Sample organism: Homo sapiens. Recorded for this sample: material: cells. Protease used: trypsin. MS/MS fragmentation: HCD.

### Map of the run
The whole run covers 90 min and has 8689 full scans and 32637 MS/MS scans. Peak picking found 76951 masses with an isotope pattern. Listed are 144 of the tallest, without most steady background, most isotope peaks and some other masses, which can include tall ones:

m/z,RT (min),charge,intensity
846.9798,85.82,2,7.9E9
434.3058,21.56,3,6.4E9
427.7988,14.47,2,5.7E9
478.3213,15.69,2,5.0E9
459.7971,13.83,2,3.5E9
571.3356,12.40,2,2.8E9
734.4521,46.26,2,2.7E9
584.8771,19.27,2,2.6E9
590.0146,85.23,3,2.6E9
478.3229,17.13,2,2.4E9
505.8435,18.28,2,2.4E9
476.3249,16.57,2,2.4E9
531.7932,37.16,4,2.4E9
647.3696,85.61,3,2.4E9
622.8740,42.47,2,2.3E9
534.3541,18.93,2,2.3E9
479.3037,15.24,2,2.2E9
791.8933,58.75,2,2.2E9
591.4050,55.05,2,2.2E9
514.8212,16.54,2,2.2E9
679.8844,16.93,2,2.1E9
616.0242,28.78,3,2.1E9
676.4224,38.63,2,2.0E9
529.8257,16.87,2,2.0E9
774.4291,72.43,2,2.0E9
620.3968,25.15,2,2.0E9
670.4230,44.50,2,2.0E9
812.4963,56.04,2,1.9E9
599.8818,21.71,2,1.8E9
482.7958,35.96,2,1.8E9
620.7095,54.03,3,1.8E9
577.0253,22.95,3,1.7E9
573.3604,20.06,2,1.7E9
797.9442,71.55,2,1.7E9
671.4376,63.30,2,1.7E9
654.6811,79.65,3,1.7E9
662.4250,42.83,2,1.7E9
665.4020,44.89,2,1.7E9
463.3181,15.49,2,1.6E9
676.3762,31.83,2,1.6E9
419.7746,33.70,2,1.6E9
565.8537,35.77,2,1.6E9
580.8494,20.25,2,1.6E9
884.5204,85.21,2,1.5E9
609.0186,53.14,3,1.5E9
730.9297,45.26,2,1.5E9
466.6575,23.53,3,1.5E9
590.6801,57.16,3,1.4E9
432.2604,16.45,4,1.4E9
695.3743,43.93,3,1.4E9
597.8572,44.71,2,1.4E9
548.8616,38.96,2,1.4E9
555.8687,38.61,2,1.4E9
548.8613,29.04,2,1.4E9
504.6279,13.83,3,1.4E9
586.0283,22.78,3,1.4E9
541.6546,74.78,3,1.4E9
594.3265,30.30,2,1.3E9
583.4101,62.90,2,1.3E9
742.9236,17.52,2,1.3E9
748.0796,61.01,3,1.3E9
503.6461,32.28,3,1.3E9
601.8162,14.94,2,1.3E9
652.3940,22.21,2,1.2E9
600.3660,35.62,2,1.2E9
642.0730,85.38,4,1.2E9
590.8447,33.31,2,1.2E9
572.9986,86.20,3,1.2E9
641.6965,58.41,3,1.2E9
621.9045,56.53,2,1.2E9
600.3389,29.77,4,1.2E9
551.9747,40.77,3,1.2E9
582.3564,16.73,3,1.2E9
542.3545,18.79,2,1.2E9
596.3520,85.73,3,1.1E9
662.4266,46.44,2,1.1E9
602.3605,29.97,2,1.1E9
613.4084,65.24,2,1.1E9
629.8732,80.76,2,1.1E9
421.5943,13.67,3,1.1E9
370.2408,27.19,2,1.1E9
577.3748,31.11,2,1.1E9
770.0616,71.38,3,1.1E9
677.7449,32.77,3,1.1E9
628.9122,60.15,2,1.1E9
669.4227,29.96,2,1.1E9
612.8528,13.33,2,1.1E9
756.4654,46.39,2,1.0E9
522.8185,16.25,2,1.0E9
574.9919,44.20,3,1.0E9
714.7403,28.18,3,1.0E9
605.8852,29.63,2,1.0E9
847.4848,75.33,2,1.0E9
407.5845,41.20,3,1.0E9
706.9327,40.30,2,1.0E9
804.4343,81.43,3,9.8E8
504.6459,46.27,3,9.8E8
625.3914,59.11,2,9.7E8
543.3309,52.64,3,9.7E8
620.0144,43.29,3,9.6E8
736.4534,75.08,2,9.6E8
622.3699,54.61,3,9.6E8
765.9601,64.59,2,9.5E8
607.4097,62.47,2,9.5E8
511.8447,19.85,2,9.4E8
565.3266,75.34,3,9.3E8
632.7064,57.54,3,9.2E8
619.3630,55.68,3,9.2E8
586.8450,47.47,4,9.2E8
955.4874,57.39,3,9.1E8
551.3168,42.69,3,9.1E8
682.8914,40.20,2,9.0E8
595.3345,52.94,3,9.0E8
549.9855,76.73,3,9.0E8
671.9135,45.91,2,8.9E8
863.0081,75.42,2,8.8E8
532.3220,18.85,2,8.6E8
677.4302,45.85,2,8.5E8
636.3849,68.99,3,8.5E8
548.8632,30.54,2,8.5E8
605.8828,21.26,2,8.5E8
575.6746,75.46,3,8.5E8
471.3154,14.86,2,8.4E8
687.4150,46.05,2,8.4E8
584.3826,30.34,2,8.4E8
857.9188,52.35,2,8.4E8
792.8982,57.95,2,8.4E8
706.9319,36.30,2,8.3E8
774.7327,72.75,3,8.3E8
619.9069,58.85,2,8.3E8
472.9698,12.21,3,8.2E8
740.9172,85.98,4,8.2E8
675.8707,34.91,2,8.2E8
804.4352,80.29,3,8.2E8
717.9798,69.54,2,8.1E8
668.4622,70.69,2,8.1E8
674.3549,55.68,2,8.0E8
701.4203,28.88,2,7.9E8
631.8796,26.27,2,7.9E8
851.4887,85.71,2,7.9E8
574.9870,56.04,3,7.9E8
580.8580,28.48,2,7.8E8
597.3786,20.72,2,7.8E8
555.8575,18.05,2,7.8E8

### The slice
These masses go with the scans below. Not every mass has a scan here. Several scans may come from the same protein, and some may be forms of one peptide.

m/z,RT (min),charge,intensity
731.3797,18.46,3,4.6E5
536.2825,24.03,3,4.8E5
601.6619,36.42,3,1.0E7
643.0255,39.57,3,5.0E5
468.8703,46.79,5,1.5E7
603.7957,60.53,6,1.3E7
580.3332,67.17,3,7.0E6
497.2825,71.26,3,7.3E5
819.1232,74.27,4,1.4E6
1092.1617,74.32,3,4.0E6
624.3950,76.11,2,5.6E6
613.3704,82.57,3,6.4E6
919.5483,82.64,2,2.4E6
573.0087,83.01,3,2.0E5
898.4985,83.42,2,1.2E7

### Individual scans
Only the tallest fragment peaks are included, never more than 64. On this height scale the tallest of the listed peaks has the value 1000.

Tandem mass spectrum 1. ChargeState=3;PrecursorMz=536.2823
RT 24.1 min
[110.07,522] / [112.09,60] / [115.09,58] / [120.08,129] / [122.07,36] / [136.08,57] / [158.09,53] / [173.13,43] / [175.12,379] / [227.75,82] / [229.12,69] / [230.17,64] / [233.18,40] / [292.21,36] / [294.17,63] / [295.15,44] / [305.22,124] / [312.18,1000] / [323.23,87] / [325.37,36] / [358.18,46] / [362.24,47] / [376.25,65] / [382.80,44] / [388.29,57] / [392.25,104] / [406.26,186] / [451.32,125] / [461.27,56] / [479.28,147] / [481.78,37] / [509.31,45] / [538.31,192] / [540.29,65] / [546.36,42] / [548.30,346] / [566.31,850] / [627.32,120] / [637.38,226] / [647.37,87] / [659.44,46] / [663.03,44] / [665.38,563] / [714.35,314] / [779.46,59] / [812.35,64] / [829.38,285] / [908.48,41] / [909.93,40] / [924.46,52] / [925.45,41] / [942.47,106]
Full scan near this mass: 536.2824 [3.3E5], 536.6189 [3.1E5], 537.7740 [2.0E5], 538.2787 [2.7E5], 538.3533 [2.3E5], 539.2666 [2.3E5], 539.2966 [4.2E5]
Matched peaks: y1+ 175.12; y2+ 312.18; y4+ 540.29; y5+ 627.32; y6+ 714.35; y7+ 829.38; y8+ 942.47; b1+ 392.25; b2+ 479.28; b3+ 566.31; b4+ 665.38; y1-NH3+ 158.09; y2-H2O+ 294.17; y2-NH3+ 295.15; y7-NH3+ 812.35; y8-H2O+ 924.46; b2-H2O+ 461.27; b3-H2O+ 548.30; b4-H2O+ 647.37; a3+ 538.31; a4+ 637.38; int(LD) 229.12; immonium H 110.07; immonium R-NH3 112.09; whole tag 305.22
Top candidate: (tmtpro)-SSSVLDSSLDHR - 99%

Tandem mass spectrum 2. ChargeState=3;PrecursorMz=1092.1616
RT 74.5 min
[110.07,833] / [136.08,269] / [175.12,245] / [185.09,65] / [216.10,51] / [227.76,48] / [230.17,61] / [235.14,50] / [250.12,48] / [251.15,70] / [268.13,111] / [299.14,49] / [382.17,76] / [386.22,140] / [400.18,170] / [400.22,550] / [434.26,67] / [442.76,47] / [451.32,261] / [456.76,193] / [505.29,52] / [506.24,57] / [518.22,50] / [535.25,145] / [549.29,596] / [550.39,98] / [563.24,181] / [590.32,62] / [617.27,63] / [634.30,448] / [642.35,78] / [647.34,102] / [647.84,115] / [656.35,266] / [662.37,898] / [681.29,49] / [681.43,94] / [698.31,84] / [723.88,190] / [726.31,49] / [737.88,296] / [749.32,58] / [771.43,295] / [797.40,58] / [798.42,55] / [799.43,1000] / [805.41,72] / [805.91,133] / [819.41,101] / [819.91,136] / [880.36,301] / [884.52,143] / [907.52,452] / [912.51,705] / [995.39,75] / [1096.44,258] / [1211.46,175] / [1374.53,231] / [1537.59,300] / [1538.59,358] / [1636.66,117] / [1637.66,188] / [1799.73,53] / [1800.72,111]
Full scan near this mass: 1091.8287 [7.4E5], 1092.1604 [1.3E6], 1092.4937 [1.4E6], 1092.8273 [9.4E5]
Matched peaks: y1+ 175.12; y4+ 506.24; y5+ 634.30; y6+ 749.32; y7+ 880.36; y8+ 995.39; y9+ 1096.44; y10+ 1211.46; y11+ 1374.53; y12+ 1537.59; y13+ 1636.66; y14+ 1799.73; b1+ 434.26; b2+ 549.29; b3+ 662.37; b4+ 799.43; b4++ 400.22; b5+ 912.51; b5++ 456.76; b6++ 505.29; b9++ 656.35; b10++ 737.88; b11++ 819.41; y5-NH3+ 617.27; b8-H2O++ 590.32; b9-H2O++ 647.34; b9-NH3++ 647.84; a4+ 771.43; a5+ 884.52; int(PS) 185.09; int(TN) 216.10; int(LH) 251.15; int(PSTN) 400.18; int(PSTNY) 563.24; int(PSTNYY) 726.31; immonium H 110.07; immonium Y 136.08; b11++ M+1 819.91; y12+ M+1 1538.59; y13+ M+1 1637.66; y14+ M+1 1800.72
Top candidate: (tmtpro)-EDLHLPSTNYYVYYDTDMDQAMER at M+1 - 99%

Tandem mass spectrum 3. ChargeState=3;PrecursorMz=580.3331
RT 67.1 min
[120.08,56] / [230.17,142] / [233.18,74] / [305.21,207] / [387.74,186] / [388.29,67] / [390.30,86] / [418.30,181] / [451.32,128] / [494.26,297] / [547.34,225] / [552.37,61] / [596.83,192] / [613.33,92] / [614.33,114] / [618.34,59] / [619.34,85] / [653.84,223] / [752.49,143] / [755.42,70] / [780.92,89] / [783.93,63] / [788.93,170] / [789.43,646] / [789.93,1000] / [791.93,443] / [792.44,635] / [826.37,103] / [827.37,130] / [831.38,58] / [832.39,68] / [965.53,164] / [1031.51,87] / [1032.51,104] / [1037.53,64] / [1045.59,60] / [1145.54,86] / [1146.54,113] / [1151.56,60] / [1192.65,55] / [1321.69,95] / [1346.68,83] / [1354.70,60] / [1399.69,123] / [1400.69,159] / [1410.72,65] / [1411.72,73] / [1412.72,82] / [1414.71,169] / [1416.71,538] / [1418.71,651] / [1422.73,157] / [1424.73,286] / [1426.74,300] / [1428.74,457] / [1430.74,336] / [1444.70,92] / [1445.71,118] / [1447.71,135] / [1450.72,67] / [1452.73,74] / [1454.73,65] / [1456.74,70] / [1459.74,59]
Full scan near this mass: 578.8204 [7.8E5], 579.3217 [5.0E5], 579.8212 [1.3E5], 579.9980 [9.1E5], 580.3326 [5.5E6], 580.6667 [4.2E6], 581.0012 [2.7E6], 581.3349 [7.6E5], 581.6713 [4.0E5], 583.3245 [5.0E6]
Matched peaks: y1+ 451.32; y2+ 552.37; y4+ 752.49; y7+ 1045.59; y8+ 1192.65; y8++ 596.83; y9+ 1321.69; b1+ 418.30; b2+ 547.34; a1+ 390.30; immonium F 120.08; whole tag 305.21
Top candidate: (tmtpro)-IEFGVDVTTK(tmtpro), carrying a sodium ion in place of a proton (+21.982 Da) at an undetermined site - 40% / something else - 60%

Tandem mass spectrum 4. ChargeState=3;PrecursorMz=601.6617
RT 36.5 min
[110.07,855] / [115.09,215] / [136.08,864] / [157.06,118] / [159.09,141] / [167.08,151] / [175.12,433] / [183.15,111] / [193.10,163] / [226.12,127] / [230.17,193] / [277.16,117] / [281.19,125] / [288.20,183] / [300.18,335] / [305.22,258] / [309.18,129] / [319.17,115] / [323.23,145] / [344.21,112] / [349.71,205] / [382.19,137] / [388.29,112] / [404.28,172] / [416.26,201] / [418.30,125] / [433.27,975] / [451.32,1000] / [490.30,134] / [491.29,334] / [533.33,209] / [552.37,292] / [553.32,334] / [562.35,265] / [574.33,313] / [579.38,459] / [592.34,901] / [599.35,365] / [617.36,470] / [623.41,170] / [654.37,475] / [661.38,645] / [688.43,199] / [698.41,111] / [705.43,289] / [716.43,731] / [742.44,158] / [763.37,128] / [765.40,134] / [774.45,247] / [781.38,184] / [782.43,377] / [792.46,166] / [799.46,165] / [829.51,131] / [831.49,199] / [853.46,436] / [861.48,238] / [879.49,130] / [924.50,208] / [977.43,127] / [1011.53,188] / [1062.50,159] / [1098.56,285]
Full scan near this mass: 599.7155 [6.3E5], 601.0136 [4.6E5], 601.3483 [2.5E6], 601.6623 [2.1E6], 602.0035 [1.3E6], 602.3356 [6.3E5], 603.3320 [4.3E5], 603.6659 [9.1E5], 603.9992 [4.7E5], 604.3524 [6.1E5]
Matched peaks: y1+ 175.12; y2+ 288.20; y3+ 416.26; y4+ 553.32; y4++ 277.16; y5+ 654.37; y6+ 782.43; y7+ 853.46; y8+ 924.50; y9+ 1011.53; y10+ 1098.56; b1+ 491.29; b2+ 592.34; b3+ 705.43; b4+ 792.46; b5+ 879.49; y6-NH3+ 765.40; b2-H2O+ 574.33; b4-H2O+ 774.45; b5-H2O+ 861.48; immonium H 110.07; immonium W 159.09; whole tag 305.22
Top candidate: (tmtpro)-WTLSSAAQTHQLR - 90%

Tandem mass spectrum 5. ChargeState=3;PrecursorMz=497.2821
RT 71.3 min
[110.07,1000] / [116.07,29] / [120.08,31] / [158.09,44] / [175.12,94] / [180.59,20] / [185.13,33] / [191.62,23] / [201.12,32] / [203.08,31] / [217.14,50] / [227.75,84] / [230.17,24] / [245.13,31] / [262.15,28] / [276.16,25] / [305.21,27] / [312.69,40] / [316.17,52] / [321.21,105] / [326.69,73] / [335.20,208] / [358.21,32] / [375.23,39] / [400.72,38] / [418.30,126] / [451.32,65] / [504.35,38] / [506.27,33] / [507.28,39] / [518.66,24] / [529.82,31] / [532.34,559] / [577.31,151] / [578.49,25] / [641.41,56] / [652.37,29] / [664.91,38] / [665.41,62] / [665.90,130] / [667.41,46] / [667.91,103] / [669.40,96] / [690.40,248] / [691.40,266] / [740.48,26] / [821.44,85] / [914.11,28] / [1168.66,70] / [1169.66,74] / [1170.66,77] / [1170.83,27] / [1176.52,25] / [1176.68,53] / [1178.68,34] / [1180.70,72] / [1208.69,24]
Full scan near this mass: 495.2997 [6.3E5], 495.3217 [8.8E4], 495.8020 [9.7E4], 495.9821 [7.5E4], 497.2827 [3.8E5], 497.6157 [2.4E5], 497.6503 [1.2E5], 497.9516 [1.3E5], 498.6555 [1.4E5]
Matched peaks: y1+ 175.12; y2+ 262.15; y3+ 375.23; y4+ 506.27; y5+ 577.31; y6+ 690.40; y7+ 821.44; b1+ 418.30; b2+ 532.34; b3+ 669.40; b3++ 335.20; b4++ 400.72; y1-NH3+ 158.09; y2-NH3+ 245.13; y3-NH3+ 358.21; b3-NH3+ 652.37; b3-NH3++ 326.69; a2+ 504.35; a3+ 641.41; int(LA) 185.13; int(LS) 201.12; int(AM) 203.08; int(MLA) 316.17; immonium H 110.07; whole tag 305.21
Top candidate: (tmtpro)-LNHMLAMLSR - 99%

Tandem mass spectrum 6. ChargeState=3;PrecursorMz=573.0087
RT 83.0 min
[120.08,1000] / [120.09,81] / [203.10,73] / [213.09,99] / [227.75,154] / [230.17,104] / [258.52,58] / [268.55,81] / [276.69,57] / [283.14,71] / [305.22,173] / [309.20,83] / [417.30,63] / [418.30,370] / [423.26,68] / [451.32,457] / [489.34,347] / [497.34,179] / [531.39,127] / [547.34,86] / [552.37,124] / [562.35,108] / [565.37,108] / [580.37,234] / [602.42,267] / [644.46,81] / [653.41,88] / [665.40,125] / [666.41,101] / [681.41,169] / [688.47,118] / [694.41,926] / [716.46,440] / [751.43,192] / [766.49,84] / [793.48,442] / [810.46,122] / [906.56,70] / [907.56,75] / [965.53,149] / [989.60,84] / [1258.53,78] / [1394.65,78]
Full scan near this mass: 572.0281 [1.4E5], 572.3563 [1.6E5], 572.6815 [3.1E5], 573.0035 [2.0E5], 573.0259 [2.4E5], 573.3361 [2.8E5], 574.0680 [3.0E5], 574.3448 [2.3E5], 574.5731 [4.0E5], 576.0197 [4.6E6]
Matched peaks: y1+ 451.32; y2+ 552.37; y2++ 276.69; b1+ 418.30; b2+ 547.34; b3+ 694.41; b4+ 751.43; b6+ 965.53; a3+ 666.41; int(TT) 203.10; immonium F 120.08; whole tag 305.22
Top candidate: (tmtpro)-IEFGVDVTTK(tmtpro) - 98%
Probably mixed in: (tmtpro)-LFEVIETEK(tmtpro) (3+, m/z 572.67): y2+ 580.37; y3+ 681.41; b4+ 793.48; y4+ 810.46; b5+ 906.56

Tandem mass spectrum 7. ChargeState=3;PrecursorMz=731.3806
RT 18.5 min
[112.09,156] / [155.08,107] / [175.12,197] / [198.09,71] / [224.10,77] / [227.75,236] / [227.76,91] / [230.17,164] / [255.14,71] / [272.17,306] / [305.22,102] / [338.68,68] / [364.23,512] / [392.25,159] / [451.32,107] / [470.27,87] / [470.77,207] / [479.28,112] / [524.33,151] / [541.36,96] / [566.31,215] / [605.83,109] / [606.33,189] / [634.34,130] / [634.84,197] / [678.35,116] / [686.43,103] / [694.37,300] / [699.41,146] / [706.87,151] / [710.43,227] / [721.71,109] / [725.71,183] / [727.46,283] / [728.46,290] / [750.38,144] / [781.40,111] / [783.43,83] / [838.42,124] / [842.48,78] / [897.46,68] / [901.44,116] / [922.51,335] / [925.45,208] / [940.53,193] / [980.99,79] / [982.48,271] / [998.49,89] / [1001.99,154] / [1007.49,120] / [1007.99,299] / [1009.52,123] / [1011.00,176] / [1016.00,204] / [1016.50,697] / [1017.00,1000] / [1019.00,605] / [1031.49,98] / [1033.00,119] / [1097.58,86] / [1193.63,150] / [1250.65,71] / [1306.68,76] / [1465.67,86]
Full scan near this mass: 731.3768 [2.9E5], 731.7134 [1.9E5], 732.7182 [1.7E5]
Matched peaks: y1+ 175.12; y2+ 272.17; y4+ 541.36; y6+ 727.46; y6++ 364.23; y7+ 842.48; y8++ 470.27; y11++ 605.83; y12++ 634.34; b1+ 392.25; b2+ 479.28; b3+ 566.31; b4+ 694.37; b5+ 781.40; b6+ 838.42; b7+ 925.45; b8+ 982.48; b13+ 1465.67; y2-NH3+ 255.14; y4-NH3+ 524.33; y6-NH3+ 710.43; y8-NH3+ 922.51; y11-NH3+ 1193.63; y12-NH3+ 1250.65; a7+ 897.46; prec-NH3+++ 725.71; immonium R-NH3 112.09; whole tag 305.22; y12++ M+1 634.84
Top candidate: (tmtpro)-SSSQSGSGPSSPDSVLRPR - 99%

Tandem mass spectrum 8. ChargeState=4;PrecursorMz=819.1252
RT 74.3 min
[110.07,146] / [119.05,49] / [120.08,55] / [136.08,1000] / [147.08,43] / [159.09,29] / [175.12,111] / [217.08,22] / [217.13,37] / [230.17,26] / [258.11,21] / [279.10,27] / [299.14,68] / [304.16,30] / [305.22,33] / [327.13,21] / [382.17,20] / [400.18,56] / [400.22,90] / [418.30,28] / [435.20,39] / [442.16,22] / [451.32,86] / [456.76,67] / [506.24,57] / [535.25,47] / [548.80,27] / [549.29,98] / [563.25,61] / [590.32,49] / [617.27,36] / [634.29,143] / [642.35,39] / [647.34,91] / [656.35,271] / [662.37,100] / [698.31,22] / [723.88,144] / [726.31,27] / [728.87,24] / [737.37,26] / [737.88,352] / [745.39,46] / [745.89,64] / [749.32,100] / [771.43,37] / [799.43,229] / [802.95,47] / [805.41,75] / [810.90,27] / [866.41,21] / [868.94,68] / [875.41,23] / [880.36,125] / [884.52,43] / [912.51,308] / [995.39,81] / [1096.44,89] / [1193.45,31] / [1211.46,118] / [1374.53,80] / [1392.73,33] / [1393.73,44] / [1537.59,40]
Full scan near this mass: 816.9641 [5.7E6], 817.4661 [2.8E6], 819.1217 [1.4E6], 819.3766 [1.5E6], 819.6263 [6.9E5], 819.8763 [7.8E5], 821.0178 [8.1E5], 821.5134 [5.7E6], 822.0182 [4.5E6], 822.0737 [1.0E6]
Matched peaks: y1+ 175.12; y2+ 304.16; y3+ 435.20; y4+ 506.24; y5+ 634.29; y6+ 749.32; y7+ 880.36; y8+ 995.39; y9+ 1096.44; y10+ 1211.46; y11+ 1374.53; y12+ 1537.59; b2+ 549.29; b3+ 662.37; b4+ 799.43; b4++ 400.22; b5+ 912.51; b5++ 456.76; b7++ 548.80; b9++ 656.35; b10++ 737.88; b12++ 868.94; y5-NH3+ 617.27; y10-H2O+ 1193.45; b8-H2O++ 590.32; b9-H2O++ 647.34; b10-H2O++ 728.87; b11-NH3++ 810.90; a4+ 771.43; a5+ 884.52; int(DT) 217.08; int(YD) 279.10; int(YY-CO) 299.14; int(YY) 327.13; int(PSTN) 400.18; int(YYD) 442.16; int(PSTNY) 563.25; int(PSTNYY) 726.31; immonium H 110.07; immonium Y 136.08; whole tag 305.22
Top candidate: (tmtpro)-EDLHLPSTNYYVYYDTDMDQAMER - 99%

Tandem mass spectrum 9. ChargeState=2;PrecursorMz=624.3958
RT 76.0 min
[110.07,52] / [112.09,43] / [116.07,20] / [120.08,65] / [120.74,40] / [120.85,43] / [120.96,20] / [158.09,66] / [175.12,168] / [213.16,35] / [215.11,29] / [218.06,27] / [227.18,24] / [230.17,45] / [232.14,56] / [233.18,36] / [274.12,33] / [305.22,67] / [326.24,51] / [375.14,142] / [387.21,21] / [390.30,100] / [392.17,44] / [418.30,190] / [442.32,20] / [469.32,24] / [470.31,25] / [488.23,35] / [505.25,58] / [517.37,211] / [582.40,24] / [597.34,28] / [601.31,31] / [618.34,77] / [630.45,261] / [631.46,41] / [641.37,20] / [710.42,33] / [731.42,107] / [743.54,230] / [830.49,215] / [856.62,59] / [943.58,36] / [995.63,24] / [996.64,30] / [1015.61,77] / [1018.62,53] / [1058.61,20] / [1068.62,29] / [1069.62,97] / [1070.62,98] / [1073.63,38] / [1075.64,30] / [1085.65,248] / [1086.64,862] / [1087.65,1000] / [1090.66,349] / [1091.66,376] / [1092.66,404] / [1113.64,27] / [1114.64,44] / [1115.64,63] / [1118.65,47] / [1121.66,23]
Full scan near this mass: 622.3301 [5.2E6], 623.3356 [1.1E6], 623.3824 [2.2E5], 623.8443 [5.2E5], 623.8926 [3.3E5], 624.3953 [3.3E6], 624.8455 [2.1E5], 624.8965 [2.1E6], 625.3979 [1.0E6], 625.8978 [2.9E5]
Matched peaks: y1+ 175.12; y2+ 232.14; y3+ 392.17; y4+ 505.25; y5+ 618.34; y6+ 731.42; y7+ 830.49; b1+ 418.30; b2+ 517.37; b3+ 630.45; b4+ 743.54; b5+ 856.62; y1-NH3+ 158.09; y2-NH3+ 215.11; y3-NH3+ 375.14; y4-NH3+ 488.23; y5-NH3+ 601.31; a1+ 390.30; int(VIL) 326.24; int(LLC(cam)) 387.21; immonium R-NH3 112.09; whole tag 305.22
Top candidate: (tmtpro)-IVILLC(cam)GR - 99%

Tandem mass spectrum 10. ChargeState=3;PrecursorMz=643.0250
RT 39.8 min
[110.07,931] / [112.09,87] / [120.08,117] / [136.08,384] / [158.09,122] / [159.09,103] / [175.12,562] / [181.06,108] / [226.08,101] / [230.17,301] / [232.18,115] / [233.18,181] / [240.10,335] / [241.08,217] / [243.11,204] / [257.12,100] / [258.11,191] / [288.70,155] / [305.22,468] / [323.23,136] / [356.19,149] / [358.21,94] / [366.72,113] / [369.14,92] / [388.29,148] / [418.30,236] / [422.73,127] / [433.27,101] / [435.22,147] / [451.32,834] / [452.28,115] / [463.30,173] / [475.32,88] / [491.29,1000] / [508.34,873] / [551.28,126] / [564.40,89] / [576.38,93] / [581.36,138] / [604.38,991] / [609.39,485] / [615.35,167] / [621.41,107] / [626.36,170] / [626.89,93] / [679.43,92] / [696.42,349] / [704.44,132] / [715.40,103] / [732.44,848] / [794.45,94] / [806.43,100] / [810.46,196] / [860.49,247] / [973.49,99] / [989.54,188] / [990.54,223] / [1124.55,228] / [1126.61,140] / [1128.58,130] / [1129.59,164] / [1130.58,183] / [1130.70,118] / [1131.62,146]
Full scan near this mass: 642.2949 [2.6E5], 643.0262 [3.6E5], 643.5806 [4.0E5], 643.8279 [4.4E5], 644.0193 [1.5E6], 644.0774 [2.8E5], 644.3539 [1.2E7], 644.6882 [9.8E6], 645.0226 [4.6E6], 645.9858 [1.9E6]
Matched peaks: y1+ 451.32; y2+ 508.34; y3+ 609.39; y4+ 696.42; y5+ 810.46; b1+ 491.29; b2+ 604.38; b3+ 732.44; b4+ 860.49; b5+ 989.54; b3-NH3+ 715.40; a1+ 463.30; a2+ 576.38; a3+ 704.44; int(QE-H2O) 240.10; int(QN) 243.11; int(QQ) 257.12; int(QE) 258.11; immonium W 159.09; whole tag 305.22; b5+ M+1 990.54
Top candidate: (tmtpro)-WLQQEQNSTGK(tmtpro) - 99%

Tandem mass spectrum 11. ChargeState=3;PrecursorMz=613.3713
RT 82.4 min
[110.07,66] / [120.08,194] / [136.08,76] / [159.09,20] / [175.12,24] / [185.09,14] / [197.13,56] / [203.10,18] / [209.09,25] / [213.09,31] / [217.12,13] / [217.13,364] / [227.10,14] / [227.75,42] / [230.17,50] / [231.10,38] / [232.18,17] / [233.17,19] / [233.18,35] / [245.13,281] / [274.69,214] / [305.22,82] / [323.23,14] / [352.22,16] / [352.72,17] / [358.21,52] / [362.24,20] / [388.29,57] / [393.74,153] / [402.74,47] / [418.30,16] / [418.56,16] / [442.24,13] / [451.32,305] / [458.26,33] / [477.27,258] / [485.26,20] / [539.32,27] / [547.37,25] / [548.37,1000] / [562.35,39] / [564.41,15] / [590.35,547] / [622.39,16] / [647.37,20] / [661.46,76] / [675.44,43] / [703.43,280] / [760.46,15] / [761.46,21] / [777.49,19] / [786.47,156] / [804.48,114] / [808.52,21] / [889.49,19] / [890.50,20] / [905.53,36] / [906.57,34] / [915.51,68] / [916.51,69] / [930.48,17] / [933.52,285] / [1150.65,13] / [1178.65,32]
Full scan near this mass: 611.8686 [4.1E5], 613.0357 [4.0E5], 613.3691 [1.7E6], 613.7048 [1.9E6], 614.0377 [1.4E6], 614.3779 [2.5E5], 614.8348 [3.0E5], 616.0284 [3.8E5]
Matched peaks: y1+ 451.32; y2+ 548.37; y2++ 274.69; y3+ 661.46; b1+ 362.24; b2+ 477.27; b3+ 590.35; b4+ 703.43; b5+ 804.48; b6+ 933.52; b5-H2O+ 786.47; b6-H2O+ 915.51; a3+ 562.35; a4+ 675.44; a6+ 905.53; int(TE-CO) 203.10; int(EP-H2O) 209.09; int(TE-H2O) 213.09; int(PF-CO) 217.13; int(EP) 227.10; int(TE) 231.10; int(PF) 245.13; int(PFL) 358.21; immonium F 120.08; whole tag 305.22; b6-H2O+ M+1 916.51
Top candidate: (tmtpro)-GDLITEPFLPK(tmtpro) - 99%

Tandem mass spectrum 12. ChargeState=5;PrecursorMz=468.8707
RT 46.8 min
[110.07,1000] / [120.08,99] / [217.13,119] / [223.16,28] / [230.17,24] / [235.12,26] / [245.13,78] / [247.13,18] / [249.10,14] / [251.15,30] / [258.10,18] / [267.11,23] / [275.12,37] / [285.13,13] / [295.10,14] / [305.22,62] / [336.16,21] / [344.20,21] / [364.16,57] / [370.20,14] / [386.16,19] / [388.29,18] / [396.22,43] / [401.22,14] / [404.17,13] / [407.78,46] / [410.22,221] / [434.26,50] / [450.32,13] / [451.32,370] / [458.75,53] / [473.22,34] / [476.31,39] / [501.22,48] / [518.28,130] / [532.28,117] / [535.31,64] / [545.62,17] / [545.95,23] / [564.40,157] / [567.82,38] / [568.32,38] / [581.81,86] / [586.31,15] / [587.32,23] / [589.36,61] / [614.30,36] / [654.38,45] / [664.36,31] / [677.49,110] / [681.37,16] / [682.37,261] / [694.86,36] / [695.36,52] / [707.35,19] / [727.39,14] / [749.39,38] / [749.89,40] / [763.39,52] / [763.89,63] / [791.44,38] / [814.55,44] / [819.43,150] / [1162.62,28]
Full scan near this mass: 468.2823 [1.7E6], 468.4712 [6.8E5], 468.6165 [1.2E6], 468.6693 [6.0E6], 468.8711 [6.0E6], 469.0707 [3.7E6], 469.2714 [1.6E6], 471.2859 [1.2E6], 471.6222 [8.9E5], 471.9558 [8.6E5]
Matched peaks: y1+ 451.32; y2+ 564.40; y3+ 677.49; y4+ 814.55; y4++ 407.78; y5++ 476.31; y7++ 589.36; b1+ 434.26; b2+ 535.31; b3+ 682.37; b4+ 819.43; b4++ 410.22; b5++ 458.75; b6++ 532.28; b7+ 1162.62; b7++ 581.81; b9++ 694.86; b10++ 763.39; b3-H2O+ 664.36; b4-H2O++ 401.22; a3+ 654.38; a4+ 791.44; int(PF-CO) 217.13; int(HL-CO) 223.16; int(HP) 235.12; int(PF) 245.13; int(HH-CO) 247.13; int(EH-H2O) 249.10; int(HL) 251.15; int(EH) 267.11; int(HH) 275.12; int(FH) 285.13; int(PFV) 344.20; int(PEH) 364.16; int(EHH-H2O) 386.16; int(EHH) 404.17; int(PEHH) 501.22; int(PEHHL) 614.30; int(PFVPEH) 707.35; int(PEHHLI) 727.39; immonium H 110.07; immonium F 120.08; whole tag 305.22; b9++ M+1 695.36; b10++ M+1 763.89
Top candidate: (tmtpro)-ETFHPFVPEHHLIK(tmtpro) at M+1 - 99%

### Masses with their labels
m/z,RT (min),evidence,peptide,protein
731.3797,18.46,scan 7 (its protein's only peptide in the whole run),(tmtpro)-SSSQSGSGPSSPDSVLRPR,LRCH4 (rests on one peptide)
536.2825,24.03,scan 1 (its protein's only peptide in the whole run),(tmtpro)-SSSVLDSSLDHR,CFAP97 (rests on one peptide)
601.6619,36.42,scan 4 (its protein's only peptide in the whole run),(tmtpro)-WTLSSAAQTHQLR,GMIP (rests on one peptide)
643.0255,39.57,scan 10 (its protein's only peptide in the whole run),(tmtpro)-WLQQEQNSTGK(tmtpro),HEXD (rests on one peptide)
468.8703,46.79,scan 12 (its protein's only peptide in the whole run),(tmtpro)-ETFHPFVPEHHLIK(tmtpro) at M+1,C1GALT1 (rests on one peptide)
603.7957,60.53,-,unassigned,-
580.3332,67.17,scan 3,(tmtpro)-IEFGVDVTTK(tmtpro) + a sodium ion in place of a proton (+21.982 Da) (site open) (only a guess),"PAICS, if the peptide is right"
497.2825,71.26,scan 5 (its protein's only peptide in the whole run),(tmtpro)-LNHMLAMLSR,FAM83D (rests on one peptide)
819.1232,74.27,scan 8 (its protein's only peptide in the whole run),(tmtpro)-EDLHLPSTNYYVYYDTDMDQAMER,RETSAT (rests on one peptide)
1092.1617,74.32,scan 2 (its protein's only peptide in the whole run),(tmtpro)-EDLHLPSTNYYVYYDTDMDQAMER at M+1,RETSAT (rests on one peptide)
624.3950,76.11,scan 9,(tmtpro)-IVILLC(cam)GR,CDC42BPB
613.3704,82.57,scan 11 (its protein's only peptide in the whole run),(tmtpro)-GDLITEPFLPK(tmtpro),SLC35A2 (rests on one peptide)
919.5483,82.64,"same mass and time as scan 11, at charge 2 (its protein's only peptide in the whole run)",(tmtpro)-GDLITEPFLPK(tmtpro),SLC35A2 (rests on one peptide)
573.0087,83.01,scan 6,(tmtpro)-IEFGVDVTTK(tmtpro),PAICS
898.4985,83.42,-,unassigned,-